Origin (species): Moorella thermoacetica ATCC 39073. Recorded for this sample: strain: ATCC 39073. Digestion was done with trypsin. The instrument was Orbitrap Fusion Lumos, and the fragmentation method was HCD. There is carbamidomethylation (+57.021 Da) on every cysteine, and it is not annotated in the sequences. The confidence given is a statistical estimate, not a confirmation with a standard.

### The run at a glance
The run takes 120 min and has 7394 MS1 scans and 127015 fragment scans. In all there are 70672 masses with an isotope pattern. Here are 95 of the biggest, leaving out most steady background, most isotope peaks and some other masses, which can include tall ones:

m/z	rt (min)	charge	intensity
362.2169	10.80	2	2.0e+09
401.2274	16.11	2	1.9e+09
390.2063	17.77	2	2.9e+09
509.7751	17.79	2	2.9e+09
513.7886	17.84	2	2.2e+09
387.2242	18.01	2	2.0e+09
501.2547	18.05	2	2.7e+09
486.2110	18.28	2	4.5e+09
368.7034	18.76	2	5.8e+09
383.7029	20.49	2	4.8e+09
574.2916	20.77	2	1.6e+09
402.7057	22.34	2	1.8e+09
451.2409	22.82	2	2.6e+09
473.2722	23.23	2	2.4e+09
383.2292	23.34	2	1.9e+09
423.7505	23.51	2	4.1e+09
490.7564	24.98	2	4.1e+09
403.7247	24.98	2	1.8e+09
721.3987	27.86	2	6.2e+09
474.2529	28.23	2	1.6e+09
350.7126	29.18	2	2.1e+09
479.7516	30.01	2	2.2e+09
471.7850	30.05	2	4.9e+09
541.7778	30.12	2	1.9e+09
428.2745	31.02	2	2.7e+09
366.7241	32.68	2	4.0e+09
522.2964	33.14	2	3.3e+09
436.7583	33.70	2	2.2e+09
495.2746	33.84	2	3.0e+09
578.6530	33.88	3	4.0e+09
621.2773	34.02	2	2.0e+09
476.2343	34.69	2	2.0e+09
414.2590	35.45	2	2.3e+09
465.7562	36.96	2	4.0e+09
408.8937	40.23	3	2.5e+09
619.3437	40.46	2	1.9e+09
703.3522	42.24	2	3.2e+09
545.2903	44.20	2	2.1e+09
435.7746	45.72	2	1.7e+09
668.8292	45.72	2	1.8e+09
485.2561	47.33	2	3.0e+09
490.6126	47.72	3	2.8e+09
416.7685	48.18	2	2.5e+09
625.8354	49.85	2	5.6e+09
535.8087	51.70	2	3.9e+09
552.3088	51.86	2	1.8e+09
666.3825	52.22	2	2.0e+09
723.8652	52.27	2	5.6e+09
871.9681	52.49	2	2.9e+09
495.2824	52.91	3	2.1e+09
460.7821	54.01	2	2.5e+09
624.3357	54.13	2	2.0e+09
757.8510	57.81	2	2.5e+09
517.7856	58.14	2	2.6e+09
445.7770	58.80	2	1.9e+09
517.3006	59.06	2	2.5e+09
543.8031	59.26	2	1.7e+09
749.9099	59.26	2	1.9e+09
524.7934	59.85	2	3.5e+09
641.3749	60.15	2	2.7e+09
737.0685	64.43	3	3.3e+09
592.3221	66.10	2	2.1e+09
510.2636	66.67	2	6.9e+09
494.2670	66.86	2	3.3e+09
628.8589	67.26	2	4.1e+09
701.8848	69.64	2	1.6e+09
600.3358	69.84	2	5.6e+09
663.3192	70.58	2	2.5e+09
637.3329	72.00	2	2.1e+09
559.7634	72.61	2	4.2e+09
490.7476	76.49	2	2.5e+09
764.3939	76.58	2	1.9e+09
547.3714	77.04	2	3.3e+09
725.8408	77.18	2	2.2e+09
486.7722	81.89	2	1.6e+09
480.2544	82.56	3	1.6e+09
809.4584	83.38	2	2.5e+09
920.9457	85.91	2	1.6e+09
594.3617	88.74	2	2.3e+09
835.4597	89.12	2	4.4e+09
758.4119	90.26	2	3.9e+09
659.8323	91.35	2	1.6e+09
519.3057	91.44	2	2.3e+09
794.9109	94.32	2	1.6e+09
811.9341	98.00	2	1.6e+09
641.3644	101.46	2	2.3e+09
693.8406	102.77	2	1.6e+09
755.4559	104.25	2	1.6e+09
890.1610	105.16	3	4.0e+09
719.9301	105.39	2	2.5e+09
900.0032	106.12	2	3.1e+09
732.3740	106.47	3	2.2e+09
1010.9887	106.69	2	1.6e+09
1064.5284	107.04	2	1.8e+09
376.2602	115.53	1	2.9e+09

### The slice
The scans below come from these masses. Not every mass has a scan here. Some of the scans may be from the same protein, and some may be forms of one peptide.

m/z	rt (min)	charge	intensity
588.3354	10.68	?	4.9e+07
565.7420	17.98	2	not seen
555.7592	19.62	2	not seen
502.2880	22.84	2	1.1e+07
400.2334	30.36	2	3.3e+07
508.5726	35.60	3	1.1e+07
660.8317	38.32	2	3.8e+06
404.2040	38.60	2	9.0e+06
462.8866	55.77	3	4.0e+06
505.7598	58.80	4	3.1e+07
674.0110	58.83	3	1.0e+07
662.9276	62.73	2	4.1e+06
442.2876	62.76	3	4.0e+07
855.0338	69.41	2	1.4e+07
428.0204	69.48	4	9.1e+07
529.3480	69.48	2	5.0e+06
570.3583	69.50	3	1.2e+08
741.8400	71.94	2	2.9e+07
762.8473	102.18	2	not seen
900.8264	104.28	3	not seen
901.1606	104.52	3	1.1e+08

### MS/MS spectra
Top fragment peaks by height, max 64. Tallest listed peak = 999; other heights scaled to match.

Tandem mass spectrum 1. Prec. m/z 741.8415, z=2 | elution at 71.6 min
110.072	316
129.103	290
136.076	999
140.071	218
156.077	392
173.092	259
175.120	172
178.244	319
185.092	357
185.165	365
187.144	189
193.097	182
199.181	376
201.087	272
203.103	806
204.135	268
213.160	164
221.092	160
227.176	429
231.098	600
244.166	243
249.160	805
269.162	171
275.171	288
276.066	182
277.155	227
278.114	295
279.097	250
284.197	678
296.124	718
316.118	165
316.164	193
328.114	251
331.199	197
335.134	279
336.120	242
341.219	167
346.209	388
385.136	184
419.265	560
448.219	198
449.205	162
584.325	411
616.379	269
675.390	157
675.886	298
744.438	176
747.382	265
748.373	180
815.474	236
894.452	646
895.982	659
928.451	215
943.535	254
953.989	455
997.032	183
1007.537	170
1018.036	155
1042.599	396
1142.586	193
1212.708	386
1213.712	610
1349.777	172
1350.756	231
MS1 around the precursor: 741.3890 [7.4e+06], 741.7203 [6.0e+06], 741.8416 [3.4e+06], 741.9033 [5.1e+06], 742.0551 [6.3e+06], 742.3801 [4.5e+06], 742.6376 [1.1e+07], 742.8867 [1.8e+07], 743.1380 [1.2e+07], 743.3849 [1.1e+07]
Suggested sequence: AEDCIFCQIAAGK (0.90)
Protein: Histidine triad (HIT) protein (Moth_0589, Q2RKX0)
Peak identities:
m/z 204.135: y2
m/z 275.171: y3
m/z 346.209: y4
m/z 747.382: y7
m/z 894.452: y8
m/z 1007.537: y9
m/z 201.087: b2
m/z 316.118: b3
m/z 129.103: y1-H2O
m/z 173.092: a2
Likely co-fragmented peptide: TETTPDDIHGIVQAQGVLTAR, 3+, precursor 741.39. Ions: y1 175.120, b2 231.098, y6 616.379, y7 744.438, y8 815.474, y9 943.535, y10 1042.599, y12 1212.708, y13 1349.777

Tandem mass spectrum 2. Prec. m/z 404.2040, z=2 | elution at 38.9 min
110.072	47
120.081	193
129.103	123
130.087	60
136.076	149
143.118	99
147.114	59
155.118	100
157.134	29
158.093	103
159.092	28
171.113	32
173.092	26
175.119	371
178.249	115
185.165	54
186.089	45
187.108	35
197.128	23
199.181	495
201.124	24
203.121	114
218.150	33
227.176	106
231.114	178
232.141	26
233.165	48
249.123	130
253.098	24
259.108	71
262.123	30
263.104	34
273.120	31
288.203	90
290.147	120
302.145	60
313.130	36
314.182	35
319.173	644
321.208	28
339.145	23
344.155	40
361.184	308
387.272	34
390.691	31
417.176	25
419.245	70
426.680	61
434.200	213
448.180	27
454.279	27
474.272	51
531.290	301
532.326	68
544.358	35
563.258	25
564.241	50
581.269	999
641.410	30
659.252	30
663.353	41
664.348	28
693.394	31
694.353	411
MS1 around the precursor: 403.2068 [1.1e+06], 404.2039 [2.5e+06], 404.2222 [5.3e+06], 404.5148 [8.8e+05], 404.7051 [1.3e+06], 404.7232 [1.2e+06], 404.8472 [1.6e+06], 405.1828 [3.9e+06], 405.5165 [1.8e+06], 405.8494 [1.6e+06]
Suggested sequence: EFGLADR (0.99)
Protein: Histidine triad (HIT) protein (Moth_0589, Q2RKX0)
Peak identities:
m/z 175.119: y1
m/z 290.147: y2
m/z 361.184: y3
m/z 474.272: y4
m/z 531.290: y5
m/z 158.093: y1-NH3
m/z 273.120: y2-NH3
m/z 344.155: y3-NH3
m/z 259.108: b2-H2O
m/z 249.123: a2
m/z 120.081: imm. F
Likely co-fragmented peptide: ILFDSGR, 2+, precursor 404.22. Ions: b2 227.176, y2 232.141, y3 319.173, y4 434.200, y5 581.269, y6 694.353

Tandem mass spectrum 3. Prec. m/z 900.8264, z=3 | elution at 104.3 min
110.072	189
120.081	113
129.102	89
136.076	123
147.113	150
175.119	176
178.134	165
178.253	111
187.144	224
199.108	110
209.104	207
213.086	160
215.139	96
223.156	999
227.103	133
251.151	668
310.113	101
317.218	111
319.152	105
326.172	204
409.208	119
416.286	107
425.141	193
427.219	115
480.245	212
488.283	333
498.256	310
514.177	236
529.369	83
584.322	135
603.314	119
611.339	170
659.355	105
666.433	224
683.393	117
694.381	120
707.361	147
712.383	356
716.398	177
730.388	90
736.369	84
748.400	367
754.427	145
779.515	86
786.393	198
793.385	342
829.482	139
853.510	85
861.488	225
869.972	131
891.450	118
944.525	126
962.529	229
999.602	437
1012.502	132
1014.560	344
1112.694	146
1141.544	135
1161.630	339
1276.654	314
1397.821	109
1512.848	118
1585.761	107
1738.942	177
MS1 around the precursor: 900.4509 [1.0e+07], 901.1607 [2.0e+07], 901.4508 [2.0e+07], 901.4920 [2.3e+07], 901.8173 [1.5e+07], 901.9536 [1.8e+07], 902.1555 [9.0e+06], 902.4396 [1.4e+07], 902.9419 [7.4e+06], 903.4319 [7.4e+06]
Suggested sequence: HIPDLTAITPEDGDLIGYIHLVAVK (0.99)
Protein: Histidine triad (HIT) protein (Moth_0589, Q2RKX0)
Peak identities:
m/z 147.113: y1
m/z 317.218: y3
m/z 416.286: y4
m/z 529.369: y5
m/z 666.433: y6
m/z 779.515: y7
m/z 999.602: y9
m/z 1112.694: y10
m/z 1397.821: y13
m/z 1512.848: y14
m/z 1738.942: y16
m/z 869.972: y16++
m/z 251.151: b2
m/z 748.400: b7
m/z 861.488: b8
m/z 962.529: b9
m/z 129.102: y1-H2O
m/z 659.355: b6-H2O
m/z 730.388: b7-H2O
m/z 944.525: b9-H2O
m/z 223.156: a2
m/z 187.144: int. LT-CO
m/z 199.108: int. TP
m/z 213.086: int. PD
m/z 215.139: int. LT
m/z 227.103: int. PE
m/z 326.172: int. IPD
m/z 427.219: int. PDLT
m/z 498.256: int. PDLTA
m/z 514.177: int. PEDGD
m/z 611.339: int. PDLTAI
m/z 110.072: imm. H
m/z 136.076: imm. Y

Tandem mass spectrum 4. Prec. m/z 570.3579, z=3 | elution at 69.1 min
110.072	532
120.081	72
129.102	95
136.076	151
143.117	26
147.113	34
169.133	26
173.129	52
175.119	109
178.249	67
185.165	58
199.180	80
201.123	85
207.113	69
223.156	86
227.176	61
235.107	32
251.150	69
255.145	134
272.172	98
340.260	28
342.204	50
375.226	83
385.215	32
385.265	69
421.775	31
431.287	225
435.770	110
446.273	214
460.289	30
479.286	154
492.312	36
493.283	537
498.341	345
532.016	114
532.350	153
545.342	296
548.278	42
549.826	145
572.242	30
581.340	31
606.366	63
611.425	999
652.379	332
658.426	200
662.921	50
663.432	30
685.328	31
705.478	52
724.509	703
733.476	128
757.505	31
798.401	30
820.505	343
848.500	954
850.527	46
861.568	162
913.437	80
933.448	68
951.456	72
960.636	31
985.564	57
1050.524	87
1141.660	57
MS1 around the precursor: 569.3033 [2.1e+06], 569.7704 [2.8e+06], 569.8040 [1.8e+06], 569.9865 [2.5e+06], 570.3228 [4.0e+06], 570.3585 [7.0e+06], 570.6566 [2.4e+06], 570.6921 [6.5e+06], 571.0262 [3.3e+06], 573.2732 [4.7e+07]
Suggested sequence: DIRPVAPVHILIIPR (0.99)
Protein: Histidine triad (HIT) protein (Moth_0589, Q2RKX0)
Peak identities:
m/z 175.119: y1
m/z 272.172: y2
m/z 498.341: y4
m/z 611.425: y5
m/z 724.509: y6
m/z 861.568: y7
m/z 431.287: y7++
m/z 960.636: y8
m/z 532.016: y14+++
m/z 581.340: b5
m/z 652.379: b6
m/z 848.500: b8
m/z 985.564: b9
m/z 493.283: b9++
m/z 549.826: b10++
m/z 606.366: b11++
m/z 255.145: y2-NH3
m/z 201.123: a2
m/z 820.505: a8
m/z 199.180: int. IL-CO
m/z 223.156: int. HI-CO
m/z 227.176: int. IL
m/z 251.150: int. HI
m/z 340.260: int. ILI
m/z 110.072: imm. H
m/z 532.350: y14+++ iso1
Likely co-fragmented peptide: YAGFKPDATVIVATVR, 3+, precursor 569.99. Ions: b2 235.107, y4 446.273, y5 545.342, y6 658.426, b9 951.456, b10 1050.524, y11 1141.660

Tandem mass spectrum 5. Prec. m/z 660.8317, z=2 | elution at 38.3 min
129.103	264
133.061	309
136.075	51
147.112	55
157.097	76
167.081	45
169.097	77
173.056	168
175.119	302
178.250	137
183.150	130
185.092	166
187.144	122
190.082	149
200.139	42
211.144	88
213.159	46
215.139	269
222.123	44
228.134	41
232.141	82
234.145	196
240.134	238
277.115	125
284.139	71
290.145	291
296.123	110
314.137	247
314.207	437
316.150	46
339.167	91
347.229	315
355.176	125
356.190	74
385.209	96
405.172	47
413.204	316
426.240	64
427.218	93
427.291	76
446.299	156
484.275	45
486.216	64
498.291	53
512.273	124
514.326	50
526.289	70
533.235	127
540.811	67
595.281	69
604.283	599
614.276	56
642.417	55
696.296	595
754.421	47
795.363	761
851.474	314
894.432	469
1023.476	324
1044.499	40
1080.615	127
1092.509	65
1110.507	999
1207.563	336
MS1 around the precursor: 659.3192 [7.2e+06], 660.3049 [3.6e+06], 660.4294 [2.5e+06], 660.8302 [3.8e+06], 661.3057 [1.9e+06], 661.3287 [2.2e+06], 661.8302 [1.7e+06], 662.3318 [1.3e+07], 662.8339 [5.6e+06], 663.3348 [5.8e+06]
Suggested sequence: IPSEVVYQDDR (0.90)
Protein: Histidine triad (HIT) protein (Moth_0589, Q2RKX0)
Peak identities:
m/z 175.119: y1
m/z 290.145: y2
m/z 405.172: y3
m/z 533.235: y4
m/z 696.296: y5
m/z 795.363: y6
m/z 894.432: y7
m/z 1023.476: y8
m/z 1110.507: y9
m/z 1207.563: y10
m/z 604.283: y10++
m/z 211.144: b2
m/z 427.218: b4
m/z 526.289: b5
m/z 595.281: y10-H2O++
m/z 183.150: a2
m/z 498.291: a5
m/z 157.097: int. PS-CO
m/z 167.081: int. PS-H2O
m/z 185.092: int. PS
m/z 296.123: int. PSE-H2O
m/z 314.137: int. PSE
m/z 316.150: int. SEV
m/z 413.204: int. PSEV
m/z 512.273: int. PSEVV
m/z 136.075: imm. Y

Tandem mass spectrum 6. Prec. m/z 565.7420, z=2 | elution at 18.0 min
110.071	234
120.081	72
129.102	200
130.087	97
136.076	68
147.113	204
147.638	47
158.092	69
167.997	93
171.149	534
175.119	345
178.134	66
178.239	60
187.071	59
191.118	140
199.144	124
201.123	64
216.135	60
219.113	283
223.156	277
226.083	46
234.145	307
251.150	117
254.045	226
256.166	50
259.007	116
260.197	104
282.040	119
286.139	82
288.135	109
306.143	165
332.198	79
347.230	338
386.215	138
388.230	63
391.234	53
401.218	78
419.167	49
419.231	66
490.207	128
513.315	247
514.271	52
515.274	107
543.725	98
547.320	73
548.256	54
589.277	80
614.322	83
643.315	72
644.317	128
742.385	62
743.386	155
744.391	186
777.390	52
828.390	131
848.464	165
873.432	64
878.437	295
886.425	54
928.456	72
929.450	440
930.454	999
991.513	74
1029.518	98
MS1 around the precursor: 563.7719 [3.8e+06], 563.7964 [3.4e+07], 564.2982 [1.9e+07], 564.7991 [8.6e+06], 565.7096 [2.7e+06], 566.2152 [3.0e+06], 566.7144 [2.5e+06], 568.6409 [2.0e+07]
Suggested sequence: unassigned

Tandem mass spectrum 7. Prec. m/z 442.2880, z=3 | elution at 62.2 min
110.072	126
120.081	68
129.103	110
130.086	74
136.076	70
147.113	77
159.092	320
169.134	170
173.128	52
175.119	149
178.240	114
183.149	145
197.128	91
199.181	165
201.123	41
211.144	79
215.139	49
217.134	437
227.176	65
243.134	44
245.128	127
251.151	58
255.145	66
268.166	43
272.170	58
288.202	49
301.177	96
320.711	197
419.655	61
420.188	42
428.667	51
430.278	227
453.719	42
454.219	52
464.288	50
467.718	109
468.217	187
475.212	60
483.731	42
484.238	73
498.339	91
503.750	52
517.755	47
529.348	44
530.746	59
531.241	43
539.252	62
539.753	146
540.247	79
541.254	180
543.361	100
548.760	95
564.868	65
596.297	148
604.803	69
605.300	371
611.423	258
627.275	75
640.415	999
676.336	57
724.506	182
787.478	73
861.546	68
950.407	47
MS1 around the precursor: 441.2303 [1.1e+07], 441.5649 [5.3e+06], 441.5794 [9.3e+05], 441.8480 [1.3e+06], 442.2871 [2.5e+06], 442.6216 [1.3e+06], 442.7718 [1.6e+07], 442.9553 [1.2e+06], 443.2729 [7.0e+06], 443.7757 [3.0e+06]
Against scan 4, this peptide measures about 384.21 Da lighter. Shared peaks include scan 4's y1, y2, y4, y5 and y6. Moved by the same mass, divided by the ion's charge: that scan's b5 to 197.128 (b2 here), b6 to 268.166 (b3 here), b8 to 464.288 (b5 here), b9++ to 301.177 (b6++ here).
Suggested sequence: PVAPVHILIIPR (0.99)
Protein: Histidine triad (HIT) protein (Moth_0589, Q2RKX0)
Peak identities:
m/z 175.119: y1
m/z 272.170: y2
m/z 498.339: y4
m/z 611.423: y5
m/z 724.506: y6
m/z 529.348: y9++
m/z 564.868: y10++
m/z 197.128: b2
m/z 268.166: b3
m/z 464.288: b5
m/z 301.177: b6++
m/z 255.145: y2-NH3
m/z 169.134: a2
m/z 110.072: imm. H

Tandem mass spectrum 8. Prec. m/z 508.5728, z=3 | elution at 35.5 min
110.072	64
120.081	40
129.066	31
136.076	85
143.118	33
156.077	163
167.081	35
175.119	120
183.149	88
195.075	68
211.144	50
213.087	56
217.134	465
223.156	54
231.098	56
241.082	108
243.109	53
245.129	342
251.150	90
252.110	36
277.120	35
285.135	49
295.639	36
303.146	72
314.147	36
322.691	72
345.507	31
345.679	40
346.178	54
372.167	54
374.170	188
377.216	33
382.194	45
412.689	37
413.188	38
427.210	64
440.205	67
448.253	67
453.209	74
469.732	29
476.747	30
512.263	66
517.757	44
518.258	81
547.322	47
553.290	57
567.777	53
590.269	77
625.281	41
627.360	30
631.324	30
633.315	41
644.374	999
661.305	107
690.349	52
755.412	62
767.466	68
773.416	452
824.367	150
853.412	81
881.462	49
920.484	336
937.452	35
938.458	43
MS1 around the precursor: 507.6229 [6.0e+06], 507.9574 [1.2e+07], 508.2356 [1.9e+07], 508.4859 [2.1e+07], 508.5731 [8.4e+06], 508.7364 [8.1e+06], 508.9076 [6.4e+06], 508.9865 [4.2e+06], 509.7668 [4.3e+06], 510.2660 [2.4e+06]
Suggested sequence: EEGGQAVYHLHFH (0.99)
Protein: Histidine triad (HIT) protein (Moth_0589, Q2RKX0)
Peak identities:
m/z 156.077: y1
m/z 303.146: y2
m/z 440.205: y3
m/z 553.290: y4
m/z 690.349: y5
m/z 345.679: y5++
m/z 853.412: y6
m/z 427.210: y6++
m/z 476.747: y7++
m/z 512.263: y8++
m/z 633.315: y11++
m/z 285.135: y2-H2O
m/z 567.777: y9-NH3++
m/z 241.082: b2-H2O
m/z 231.098: a2
m/z 110.072: imm. H
m/z 120.081: imm. F
m/z 136.076: imm. Y

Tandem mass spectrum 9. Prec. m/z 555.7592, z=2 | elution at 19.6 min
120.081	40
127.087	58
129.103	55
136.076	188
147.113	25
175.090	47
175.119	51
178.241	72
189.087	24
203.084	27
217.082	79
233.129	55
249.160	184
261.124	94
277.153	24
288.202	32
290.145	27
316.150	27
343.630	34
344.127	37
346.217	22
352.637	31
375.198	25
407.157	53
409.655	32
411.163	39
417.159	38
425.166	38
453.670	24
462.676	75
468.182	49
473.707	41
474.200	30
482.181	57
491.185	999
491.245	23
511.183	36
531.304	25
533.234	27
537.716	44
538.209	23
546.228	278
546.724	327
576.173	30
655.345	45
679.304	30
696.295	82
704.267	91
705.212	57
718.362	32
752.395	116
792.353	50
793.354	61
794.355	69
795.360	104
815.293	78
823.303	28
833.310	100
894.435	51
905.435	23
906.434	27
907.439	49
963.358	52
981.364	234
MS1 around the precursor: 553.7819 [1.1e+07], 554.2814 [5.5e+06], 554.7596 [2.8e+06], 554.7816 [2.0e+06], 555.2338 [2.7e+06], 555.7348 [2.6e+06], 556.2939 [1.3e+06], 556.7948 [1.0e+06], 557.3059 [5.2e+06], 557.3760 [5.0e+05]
Compared with scan 5, the neutral mass is about 210.14 Da lighter. The peaks in common include that scan's y1, y2, y4, y5, y6 and y7. Moved by the same mass: scan 5's b5 to 316.150 (b3 here).
Suggested sequence: SEVVYQDDR (0.85); else none of these (0.15)
Protein: Histidine triad (HIT) protein (Moth_0589, Q2RKX0)
Peak identities:
m/z 175.119: y1
m/z 290.145: y2
m/z 533.234: y4
m/z 696.295: y5
m/z 795.360: y6
m/z 894.435: y7
m/z 217.082: b2
m/z 316.150: b3
m/z 189.087: a2
m/z 136.076: imm. Y

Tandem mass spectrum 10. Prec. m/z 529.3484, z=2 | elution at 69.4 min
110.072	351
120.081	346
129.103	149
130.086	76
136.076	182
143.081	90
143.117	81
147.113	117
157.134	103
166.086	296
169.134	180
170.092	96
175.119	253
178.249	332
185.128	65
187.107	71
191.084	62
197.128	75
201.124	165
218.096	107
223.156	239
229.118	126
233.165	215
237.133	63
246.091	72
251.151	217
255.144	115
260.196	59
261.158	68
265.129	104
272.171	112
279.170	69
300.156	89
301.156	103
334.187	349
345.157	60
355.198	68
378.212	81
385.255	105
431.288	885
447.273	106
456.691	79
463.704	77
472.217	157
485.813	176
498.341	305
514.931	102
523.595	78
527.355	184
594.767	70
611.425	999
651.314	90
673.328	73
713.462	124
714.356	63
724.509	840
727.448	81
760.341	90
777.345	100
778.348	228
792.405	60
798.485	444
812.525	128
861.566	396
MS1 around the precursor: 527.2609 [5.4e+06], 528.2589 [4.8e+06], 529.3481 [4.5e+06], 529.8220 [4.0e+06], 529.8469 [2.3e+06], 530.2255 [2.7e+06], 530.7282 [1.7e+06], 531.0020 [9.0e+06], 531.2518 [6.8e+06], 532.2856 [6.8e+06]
Compared with scan 7, the neutral mass is about 267.16 Da lighter. Shared peaks include that scan's b2, y1, y2, y4, y5 and y6. Shifted by that mass, divided by the ion's charge: that scan's y10++ to 431.288 (y7++ here).
Suggested sequence: PVHILIIPR (0.99)
Protein: Histidine triad (HIT) protein (Moth_0589, Q2RKX0)
Peak identities:
m/z 175.119: y1
m/z 272.171: y2
m/z 385.255: y3
m/z 498.341: y4
m/z 611.425: y5
m/z 724.509: y6
m/z 861.566: y7
m/z 431.288: y7++
m/z 197.128: b2
m/z 334.187: b3
m/z 447.273: b4
m/z 255.144: y2-NH3
m/z 169.134: a2
m/z 223.156: int. HI-CO
m/z 237.133: int. VH
m/z 251.151: int. HI
m/z 110.072: imm. H

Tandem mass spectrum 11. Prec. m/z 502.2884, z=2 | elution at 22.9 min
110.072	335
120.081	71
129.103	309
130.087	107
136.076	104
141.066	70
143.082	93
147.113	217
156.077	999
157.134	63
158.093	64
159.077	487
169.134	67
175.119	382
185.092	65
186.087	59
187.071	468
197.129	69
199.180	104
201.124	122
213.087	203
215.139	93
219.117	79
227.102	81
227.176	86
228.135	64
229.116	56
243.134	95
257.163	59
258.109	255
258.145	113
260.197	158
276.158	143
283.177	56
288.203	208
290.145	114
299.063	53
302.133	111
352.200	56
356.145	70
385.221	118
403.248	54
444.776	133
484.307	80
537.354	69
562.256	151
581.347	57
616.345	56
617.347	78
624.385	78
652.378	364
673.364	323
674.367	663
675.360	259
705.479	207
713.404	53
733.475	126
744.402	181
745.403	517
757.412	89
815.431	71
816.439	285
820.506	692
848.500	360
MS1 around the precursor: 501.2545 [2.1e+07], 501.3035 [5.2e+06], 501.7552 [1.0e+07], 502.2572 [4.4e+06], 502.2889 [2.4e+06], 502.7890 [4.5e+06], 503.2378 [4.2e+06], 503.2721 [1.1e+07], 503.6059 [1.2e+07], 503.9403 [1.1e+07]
Compared with scan 4, the neutral mass is about 705.49 Da lighter. The peaks in common include scan 4's b5, b6 and b8. Moved by the same mass: scan 4's y7 to 156.077 (y1 here).
Suggested sequence: DIRPVAPVH (0.98)
Protein: Histidine triad (HIT) protein (Moth_0589, Q2RKX0)
Peak identities:
m/z 156.077: y1
m/z 352.200: y3
m/z 444.776: y8++
m/z 229.116: b2
m/z 385.221: b3
m/z 581.347: b5
m/z 652.378: b6
m/z 848.500: b8
m/z 201.124: a2
m/z 624.385: a6
m/z 820.506: a8
m/z 110.072: imm. H

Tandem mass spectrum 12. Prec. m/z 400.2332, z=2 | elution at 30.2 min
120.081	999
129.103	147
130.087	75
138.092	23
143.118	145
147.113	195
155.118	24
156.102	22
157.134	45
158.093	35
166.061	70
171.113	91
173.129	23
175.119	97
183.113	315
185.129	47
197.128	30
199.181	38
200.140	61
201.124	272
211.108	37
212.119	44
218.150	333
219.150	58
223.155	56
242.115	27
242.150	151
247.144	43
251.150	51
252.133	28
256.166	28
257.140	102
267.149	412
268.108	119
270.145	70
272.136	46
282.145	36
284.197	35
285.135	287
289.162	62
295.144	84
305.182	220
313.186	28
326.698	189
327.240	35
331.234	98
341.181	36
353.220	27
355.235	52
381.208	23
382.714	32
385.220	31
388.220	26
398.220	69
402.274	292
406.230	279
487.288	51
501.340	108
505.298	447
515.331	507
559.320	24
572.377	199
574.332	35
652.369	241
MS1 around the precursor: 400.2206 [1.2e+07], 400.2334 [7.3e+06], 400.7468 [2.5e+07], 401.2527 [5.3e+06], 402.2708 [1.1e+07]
Suggested sequence: FHLLGGR (0.95)
Protein: Histidine triad (HIT) protein (Moth_0589, Q2RKX0)
Peak identities:
m/z 175.119: y1
m/z 289.162: y3
m/z 515.331: y5
m/z 326.698: y6++
m/z 285.135: b2
m/z 398.220: b3
m/z 158.093: y1-NH3
m/z 272.136: y3-NH3
m/z 385.220: y4-NH3
m/z 257.140: a2
m/z 284.197: int. LLG
m/z 120.081: imm. F

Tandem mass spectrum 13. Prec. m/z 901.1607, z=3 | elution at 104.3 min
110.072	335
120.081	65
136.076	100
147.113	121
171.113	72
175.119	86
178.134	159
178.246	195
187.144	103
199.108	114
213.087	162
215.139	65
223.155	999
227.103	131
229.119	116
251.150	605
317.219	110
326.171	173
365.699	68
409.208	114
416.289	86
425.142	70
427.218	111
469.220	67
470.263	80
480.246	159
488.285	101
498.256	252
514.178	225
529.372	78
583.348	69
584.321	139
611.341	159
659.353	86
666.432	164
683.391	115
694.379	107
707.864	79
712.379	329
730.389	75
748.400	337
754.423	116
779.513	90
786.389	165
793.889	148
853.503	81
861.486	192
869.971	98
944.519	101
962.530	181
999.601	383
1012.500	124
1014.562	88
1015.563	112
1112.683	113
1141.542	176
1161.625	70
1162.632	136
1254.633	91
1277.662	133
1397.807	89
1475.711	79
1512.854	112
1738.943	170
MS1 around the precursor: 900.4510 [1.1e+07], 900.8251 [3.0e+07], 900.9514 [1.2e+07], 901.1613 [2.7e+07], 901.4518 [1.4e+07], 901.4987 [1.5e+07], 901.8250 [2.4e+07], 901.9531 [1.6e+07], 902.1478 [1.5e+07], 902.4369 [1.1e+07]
Suggested sequence: HIPDLTAITPEDGDLIGYIHLVAVK selected as M+1 (0.99)
Protein: Histidine triad (HIT) protein (Moth_0589, Q2RKX0)
Peak identities:
m/z 147.113: y1
m/z 317.219: y3
m/z 416.289: y4
m/z 529.372: y5
m/z 666.432: y6
m/z 779.513: y7
m/z 999.601: y9
m/z 1112.683: y10
m/z 1397.807: y13
m/z 1512.854: y14
m/z 1738.943: y16
m/z 869.971: y16++
m/z 251.150: b2
m/z 748.400: b7
m/z 861.486: b8
m/z 962.530: b9
m/z 1475.711: b14
m/z 659.353: b6-H2O
m/z 730.389: b7-H2O
m/z 365.699: b7-H2O++
m/z 944.519: b9-H2O
m/z 223.155: a2
m/z 171.113: int. IG
m/z 187.144: int. LT-CO
m/z 199.108: int. TP
m/z 213.087: int. PD
m/z 215.139: int. LT
m/z 227.103: int. PE
m/z 229.119: int. DL
m/z 326.171: int. IPD
m/z 427.218: int. PDLT
m/z 498.256: int. PDLTA
m/z 514.178: int. PEDGD
m/z 611.341: int. PDLTAI
m/z 110.072: imm. H
m/z 136.076: imm. Y

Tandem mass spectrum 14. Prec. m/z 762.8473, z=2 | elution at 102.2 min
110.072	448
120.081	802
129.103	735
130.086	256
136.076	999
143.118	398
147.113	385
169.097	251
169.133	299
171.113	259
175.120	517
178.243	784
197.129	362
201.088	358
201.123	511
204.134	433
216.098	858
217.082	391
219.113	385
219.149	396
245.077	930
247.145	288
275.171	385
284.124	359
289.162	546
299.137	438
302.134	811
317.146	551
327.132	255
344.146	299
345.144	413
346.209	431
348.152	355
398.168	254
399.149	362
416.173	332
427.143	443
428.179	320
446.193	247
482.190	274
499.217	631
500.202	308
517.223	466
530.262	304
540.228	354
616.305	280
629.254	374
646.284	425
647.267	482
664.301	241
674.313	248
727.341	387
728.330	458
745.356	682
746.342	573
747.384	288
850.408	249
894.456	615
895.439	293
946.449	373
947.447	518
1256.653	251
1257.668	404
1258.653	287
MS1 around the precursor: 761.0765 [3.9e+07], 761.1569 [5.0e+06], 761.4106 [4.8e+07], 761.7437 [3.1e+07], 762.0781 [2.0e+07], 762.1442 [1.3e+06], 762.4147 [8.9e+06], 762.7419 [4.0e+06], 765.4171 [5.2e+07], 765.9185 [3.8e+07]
Against scan 1, this peptide measures about 42.01 Da heavier. The peaks in common include that scan's y2, y3, y4, y7 and y8.
Suggested sequence: [+42.0106]-AEDCIFCQIAAGK (0.90)
Protein: Histidine triad (HIT) protein (Moth_0589, Q2RKX0)
Peak identities:
m/z 147.113: y1
m/z 204.134: y2
m/z 275.171: y3
m/z 346.209: y4
m/z 747.384: y7
m/z 894.456: y8
m/z 129.103: y1-H2O
m/z 130.086: y1-NH3
m/z 120.081: imm. F

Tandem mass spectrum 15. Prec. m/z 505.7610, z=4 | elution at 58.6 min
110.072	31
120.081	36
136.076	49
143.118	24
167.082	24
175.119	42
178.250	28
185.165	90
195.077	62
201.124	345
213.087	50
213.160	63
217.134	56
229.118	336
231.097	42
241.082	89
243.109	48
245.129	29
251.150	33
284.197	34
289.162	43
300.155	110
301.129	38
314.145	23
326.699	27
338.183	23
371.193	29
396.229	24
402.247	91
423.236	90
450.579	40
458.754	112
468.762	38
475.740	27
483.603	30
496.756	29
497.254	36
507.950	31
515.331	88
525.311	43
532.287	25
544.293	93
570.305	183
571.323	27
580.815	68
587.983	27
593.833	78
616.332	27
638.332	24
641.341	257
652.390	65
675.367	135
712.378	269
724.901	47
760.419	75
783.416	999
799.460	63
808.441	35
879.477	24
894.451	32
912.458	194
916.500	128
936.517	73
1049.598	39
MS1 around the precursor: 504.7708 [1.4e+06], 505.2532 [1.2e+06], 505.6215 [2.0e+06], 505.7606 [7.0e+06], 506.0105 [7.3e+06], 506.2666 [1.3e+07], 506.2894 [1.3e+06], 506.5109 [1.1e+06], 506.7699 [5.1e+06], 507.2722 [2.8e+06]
Against scan 8, this peptide measures about 496.32 Da heavier. Shifted by that mass, divided by the ion's charge: that scan's y1 to 652.390 (y6 here), y2 to 799.460 (y7 here), y3 to 936.517 (y8 here), y4 to 1049.598 (y9 here), y5++ to 593.833 (y10++ here).
Suggested sequence: EEGGQAVYHLHFHLLGGR (0.99)
Protein: Histidine triad (HIT) protein (Moth_0589, Q2RKX0)
Peak identities:
m/z 175.119: y1
m/z 289.162: y3
m/z 402.247: y4
m/z 515.331: y5
m/z 652.390: y6
m/z 326.699: y6++
m/z 799.460: y7
m/z 936.517: y8
m/z 468.762: y8++
m/z 1049.598: y9
m/z 593.833: y10++
m/z 396.229: y10+++
m/z 675.367: y11++
m/z 450.579: y11+++
m/z 724.901: y12++
m/z 483.603: y12+++
m/z 760.419: y13++
m/z 587.983: y16+++
m/z 241.082: b2-H2O
m/z 231.097: a2
m/z 243.109: int. GGQ
m/z 284.197: int. LLG
m/z 314.145: int. GGQA
m/z 110.072: imm. H
m/z 120.081: imm. F
m/z 136.076: imm. Y
Likely co-fragmented peptide: VEAAAFFTR, 2+, precursor 506.27. Ions: b2 229.118, b3 300.155, b4 371.193, y3 423.236, y4 570.305, y5 641.341, y6 712.378, y7 783.416, y8 912.458

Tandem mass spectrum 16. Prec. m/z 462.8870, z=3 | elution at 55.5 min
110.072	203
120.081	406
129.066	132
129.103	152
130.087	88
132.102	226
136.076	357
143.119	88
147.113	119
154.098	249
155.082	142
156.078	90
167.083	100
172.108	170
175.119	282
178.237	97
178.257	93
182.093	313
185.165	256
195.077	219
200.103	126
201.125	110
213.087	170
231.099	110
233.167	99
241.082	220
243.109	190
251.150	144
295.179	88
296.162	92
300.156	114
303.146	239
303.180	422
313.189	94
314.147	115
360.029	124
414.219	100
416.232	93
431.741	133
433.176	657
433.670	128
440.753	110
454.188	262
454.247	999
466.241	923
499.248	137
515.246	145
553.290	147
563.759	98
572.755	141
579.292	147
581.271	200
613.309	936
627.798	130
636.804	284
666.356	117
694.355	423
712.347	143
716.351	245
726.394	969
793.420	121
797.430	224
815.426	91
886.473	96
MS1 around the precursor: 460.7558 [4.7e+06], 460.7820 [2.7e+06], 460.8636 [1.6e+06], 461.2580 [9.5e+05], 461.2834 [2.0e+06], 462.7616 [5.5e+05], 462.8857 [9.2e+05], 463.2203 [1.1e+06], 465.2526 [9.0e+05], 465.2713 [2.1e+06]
Against scan 8, this peptide measures about 137.06 Da lighter. Shifted by that mass: scan 8's y3 to 303.146 (y2 here), y4 to 416.232 (y3 here), y5 to 553.290 (y4 here), y6 to 716.351 (y5 here).
Suggested sequence: EEGGQAVYHLHF (0.95)
Protein: Histidine triad (HIT) protein (Moth_0589, Q2RKX0)
Peak identities:
m/z 303.146: y2
m/z 416.232: y3
m/z 553.290: y4
m/z 716.351: y5
m/z 815.426: y6
m/z 886.473: y7
m/z 499.248: y8-NH3++
m/z 241.082: b2-H2O
m/z 231.099: a2
m/z 110.072: imm. H
m/z 120.081: imm. F
m/z 136.076: imm. Y

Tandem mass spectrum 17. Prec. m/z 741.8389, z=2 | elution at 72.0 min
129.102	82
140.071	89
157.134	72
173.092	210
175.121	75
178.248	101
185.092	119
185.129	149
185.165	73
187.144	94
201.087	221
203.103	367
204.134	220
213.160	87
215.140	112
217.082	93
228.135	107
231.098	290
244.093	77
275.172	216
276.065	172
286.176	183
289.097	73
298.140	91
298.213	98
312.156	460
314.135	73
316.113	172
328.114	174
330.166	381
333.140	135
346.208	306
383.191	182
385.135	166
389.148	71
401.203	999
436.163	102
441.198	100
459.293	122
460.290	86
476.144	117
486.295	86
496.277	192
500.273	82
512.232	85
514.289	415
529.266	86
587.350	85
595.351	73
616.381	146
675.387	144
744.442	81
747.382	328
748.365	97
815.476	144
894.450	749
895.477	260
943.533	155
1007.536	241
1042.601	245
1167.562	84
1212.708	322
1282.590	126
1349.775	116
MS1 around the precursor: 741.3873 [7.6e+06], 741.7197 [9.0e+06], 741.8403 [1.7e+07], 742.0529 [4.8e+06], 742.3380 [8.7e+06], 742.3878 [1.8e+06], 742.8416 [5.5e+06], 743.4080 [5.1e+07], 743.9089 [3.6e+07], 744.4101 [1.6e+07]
Same precursor as scan 1 and at about the same time. Shared peaks include that scan's b2, b3, y2, y3, y4, y7, y8 and y9.
Suggested sequence: AEDCIFCQIAAGK (0.99)
Protein: Histidine triad (HIT) protein (Moth_0589, Q2RKX0)
Peak identities:
m/z 204.134: y2
m/z 275.172: y3
m/z 346.208: y4
m/z 459.293: y5
m/z 587.350: y6
m/z 747.382: y7
m/z 894.450: y8
m/z 1007.536: y9
m/z 1167.562: y10
m/z 1282.590: y11
m/z 201.087: b2
m/z 316.113: b3
m/z 476.144: b4
m/z 129.102: y1-H2O
m/z 173.092: a2
m/z 389.148: int. DCI
m/z 436.163: int. FCQ
Likely co-fragmented peptide: TETTPDDIHGIVQAQGVLTAR, 3+, precursor 741.39. Ions: y1 175.121, b2 231.098, y4 460.290, y6 616.381, y8 815.476, y9 943.533, y10 1042.601, y12 1212.708

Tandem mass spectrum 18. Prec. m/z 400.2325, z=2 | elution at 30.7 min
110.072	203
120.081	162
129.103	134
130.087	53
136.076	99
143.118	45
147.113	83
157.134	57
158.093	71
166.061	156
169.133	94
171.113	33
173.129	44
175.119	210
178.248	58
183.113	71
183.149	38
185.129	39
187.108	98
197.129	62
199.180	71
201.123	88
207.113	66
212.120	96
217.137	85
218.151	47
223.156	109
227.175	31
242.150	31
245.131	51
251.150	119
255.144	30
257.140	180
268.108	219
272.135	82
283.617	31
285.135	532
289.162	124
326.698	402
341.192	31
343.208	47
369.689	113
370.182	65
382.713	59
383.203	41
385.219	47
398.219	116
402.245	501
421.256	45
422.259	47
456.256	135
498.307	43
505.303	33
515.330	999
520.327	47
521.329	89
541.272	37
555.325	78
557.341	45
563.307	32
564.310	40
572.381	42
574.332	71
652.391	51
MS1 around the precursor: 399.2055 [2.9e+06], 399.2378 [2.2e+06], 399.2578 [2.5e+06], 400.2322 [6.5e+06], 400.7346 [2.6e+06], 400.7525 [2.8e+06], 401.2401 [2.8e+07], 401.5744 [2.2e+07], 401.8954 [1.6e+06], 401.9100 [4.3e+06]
The same precursor as scan 12 and at about the same time. Shared peaks include that scan's b2, b3, y1, y3, y5 and y6++.
Suggested sequence: FHLLGGR (0.98)
Protein: Histidine triad (HIT) protein (Moth_0589, Q2RKX0)
Peak identities:
m/z 175.119: y1
m/z 289.162: y3
m/z 402.245: y4
m/z 515.330: y5
m/z 652.391: y6
m/z 326.698: y6++
m/z 285.135: b2
m/z 398.219: b3
m/z 158.093: y1-NH3
m/z 272.135: y3-NH3
m/z 385.219: y4-NH3
m/z 498.307: y5-NH3
m/z 257.140: a2
m/z 143.118: int. LG-CO
m/z 171.113: int. LG
m/z 199.180: int. LL-CO
m/z 223.156: int. HL-CO
m/z 227.175: int. LL
m/z 251.150: int. HL
m/z 421.256: int. HLLG
m/z 110.072: imm. H
m/z 120.081: imm. F

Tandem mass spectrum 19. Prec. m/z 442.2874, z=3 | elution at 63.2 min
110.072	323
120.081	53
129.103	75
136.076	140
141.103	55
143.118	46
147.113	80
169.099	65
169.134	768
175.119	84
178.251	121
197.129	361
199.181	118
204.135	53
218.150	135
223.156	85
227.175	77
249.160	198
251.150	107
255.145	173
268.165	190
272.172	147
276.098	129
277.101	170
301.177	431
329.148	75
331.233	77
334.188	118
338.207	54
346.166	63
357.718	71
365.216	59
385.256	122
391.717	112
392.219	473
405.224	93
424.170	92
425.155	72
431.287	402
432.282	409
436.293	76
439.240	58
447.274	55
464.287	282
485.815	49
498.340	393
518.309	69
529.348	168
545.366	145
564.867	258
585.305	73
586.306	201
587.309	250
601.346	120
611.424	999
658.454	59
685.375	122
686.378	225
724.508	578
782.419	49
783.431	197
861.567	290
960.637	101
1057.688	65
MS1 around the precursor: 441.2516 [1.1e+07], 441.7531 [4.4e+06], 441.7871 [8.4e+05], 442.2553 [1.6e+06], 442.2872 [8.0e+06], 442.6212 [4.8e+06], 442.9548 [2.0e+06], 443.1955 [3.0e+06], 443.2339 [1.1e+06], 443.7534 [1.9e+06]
Same precursor as scan 7. Shared peaks include scan 7's b6++, y1, y2, y4, y5, y6, y9++ and y10++.
Suggested sequence: PVAPVHILIIPR (0.99)
Protein: Histidine triad (HIT) protein (Moth_0589, Q2RKX0)
Peak identities:
m/z 175.119: y1
m/z 272.172: y2
m/z 385.256: y3
m/z 498.340: y4
m/z 611.424: y5
m/z 724.508: y6
m/z 861.567: y7
m/z 431.287: y7++
m/z 960.637: y8
m/z 1057.688: y9
m/z 529.348: y9++
m/z 564.867: y10++
m/z 197.129: b2
m/z 268.165: b3
m/z 365.216: b4
m/z 464.287: b5
m/z 601.346: b6
m/z 301.177: b6++
m/z 357.718: b7++
m/z 255.145: y2-NH3
m/z 169.134: a2
m/z 436.293: a5
m/z 141.103: int. AP-CO
m/z 169.099: int. AP
m/z 199.181: int. IL-CO
m/z 223.156: int. HI-CO
m/z 227.175: int. IL
m/z 251.150: int. HI
m/z 334.188: int. PVH
m/z 405.224: int. APVH
m/z 447.274: int. PVHI
m/z 110.072: imm. H

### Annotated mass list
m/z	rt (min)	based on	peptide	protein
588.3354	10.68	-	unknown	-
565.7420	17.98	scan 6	unknown	-
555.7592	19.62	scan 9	SEVVYQDDR	Histidine triad (HIT) protein (Q2RKX0)
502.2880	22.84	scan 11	DIRPVAPVH	Histidine triad (HIT) protein (Q2RKX0)
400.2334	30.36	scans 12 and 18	FHLLGGR	Histidine triad (HIT) protein (Q2RKX0)
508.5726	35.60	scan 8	EEGGQAVYHLHFH	Histidine triad (HIT) protein (Q2RKX0)
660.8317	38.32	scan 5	IPSEVVYQDDR	Histidine triad (HIT) protein (Q2RKX0)
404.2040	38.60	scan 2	EFGLADR	Histidine triad (HIT) protein (Q2RKX0)
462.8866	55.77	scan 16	EEGGQAVYHLHF	Histidine triad (HIT) protein (Q2RKX0)
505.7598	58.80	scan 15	EEGGQAVYHLHFHLLGGR	Histidine triad (HIT) protein (Q2RKX0)
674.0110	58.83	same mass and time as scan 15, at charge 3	EEGGQAVYHLHFHLLGGR	Histidine triad (HIT) protein (Q2RKX0)
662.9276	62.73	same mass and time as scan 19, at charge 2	PVAPVHILIIPR	Histidine triad (HIT) protein (Q2RKX0)
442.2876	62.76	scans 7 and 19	PVAPVHILIIPR	Histidine triad (HIT) protein (Q2RKX0)
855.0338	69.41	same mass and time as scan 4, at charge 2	DIRPVAPVHILIIPR	Histidine triad (HIT) protein (Q2RKX0)
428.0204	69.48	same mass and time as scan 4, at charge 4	DIRPVAPVHILIIPR	Histidine triad (HIT) protein (Q2RKX0)
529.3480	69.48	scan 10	PVHILIIPR	Histidine triad (HIT) protein (Q2RKX0)
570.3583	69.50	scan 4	DIRPVAPVHILIIPR	Histidine triad (HIT) protein (Q2RKX0)
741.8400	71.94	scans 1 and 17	AEDCIFCQIAAGK	Histidine triad (HIT) protein (Q2RKX0)
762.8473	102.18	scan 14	[+42.0106]-AEDCIFCQIAAGK	Histidine triad (HIT) protein (Q2RKX0)
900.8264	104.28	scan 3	HIPDLTAITPEDGDLIGYIHLVAVK	Histidine triad (HIT) protein (Q2RKX0)
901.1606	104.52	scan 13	HIPDLTAITPEDGDLIGYIHLVAVK selected as M+1	Histidine triad (HIT) protein (Q2RKX0)

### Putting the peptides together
- Scans 1, 2, 3, 4, 5, 7, 8, 9, 10, 11, 12, 13, 14, 15, 16, 17, 18 and 19: 13 peptides of Histidine triad (HIT) protein (Moth_0589, Q2RKX0). These scans cover residues 2-25, 31-45, 47-71, 75-81 and 91-108 of its 114 residues.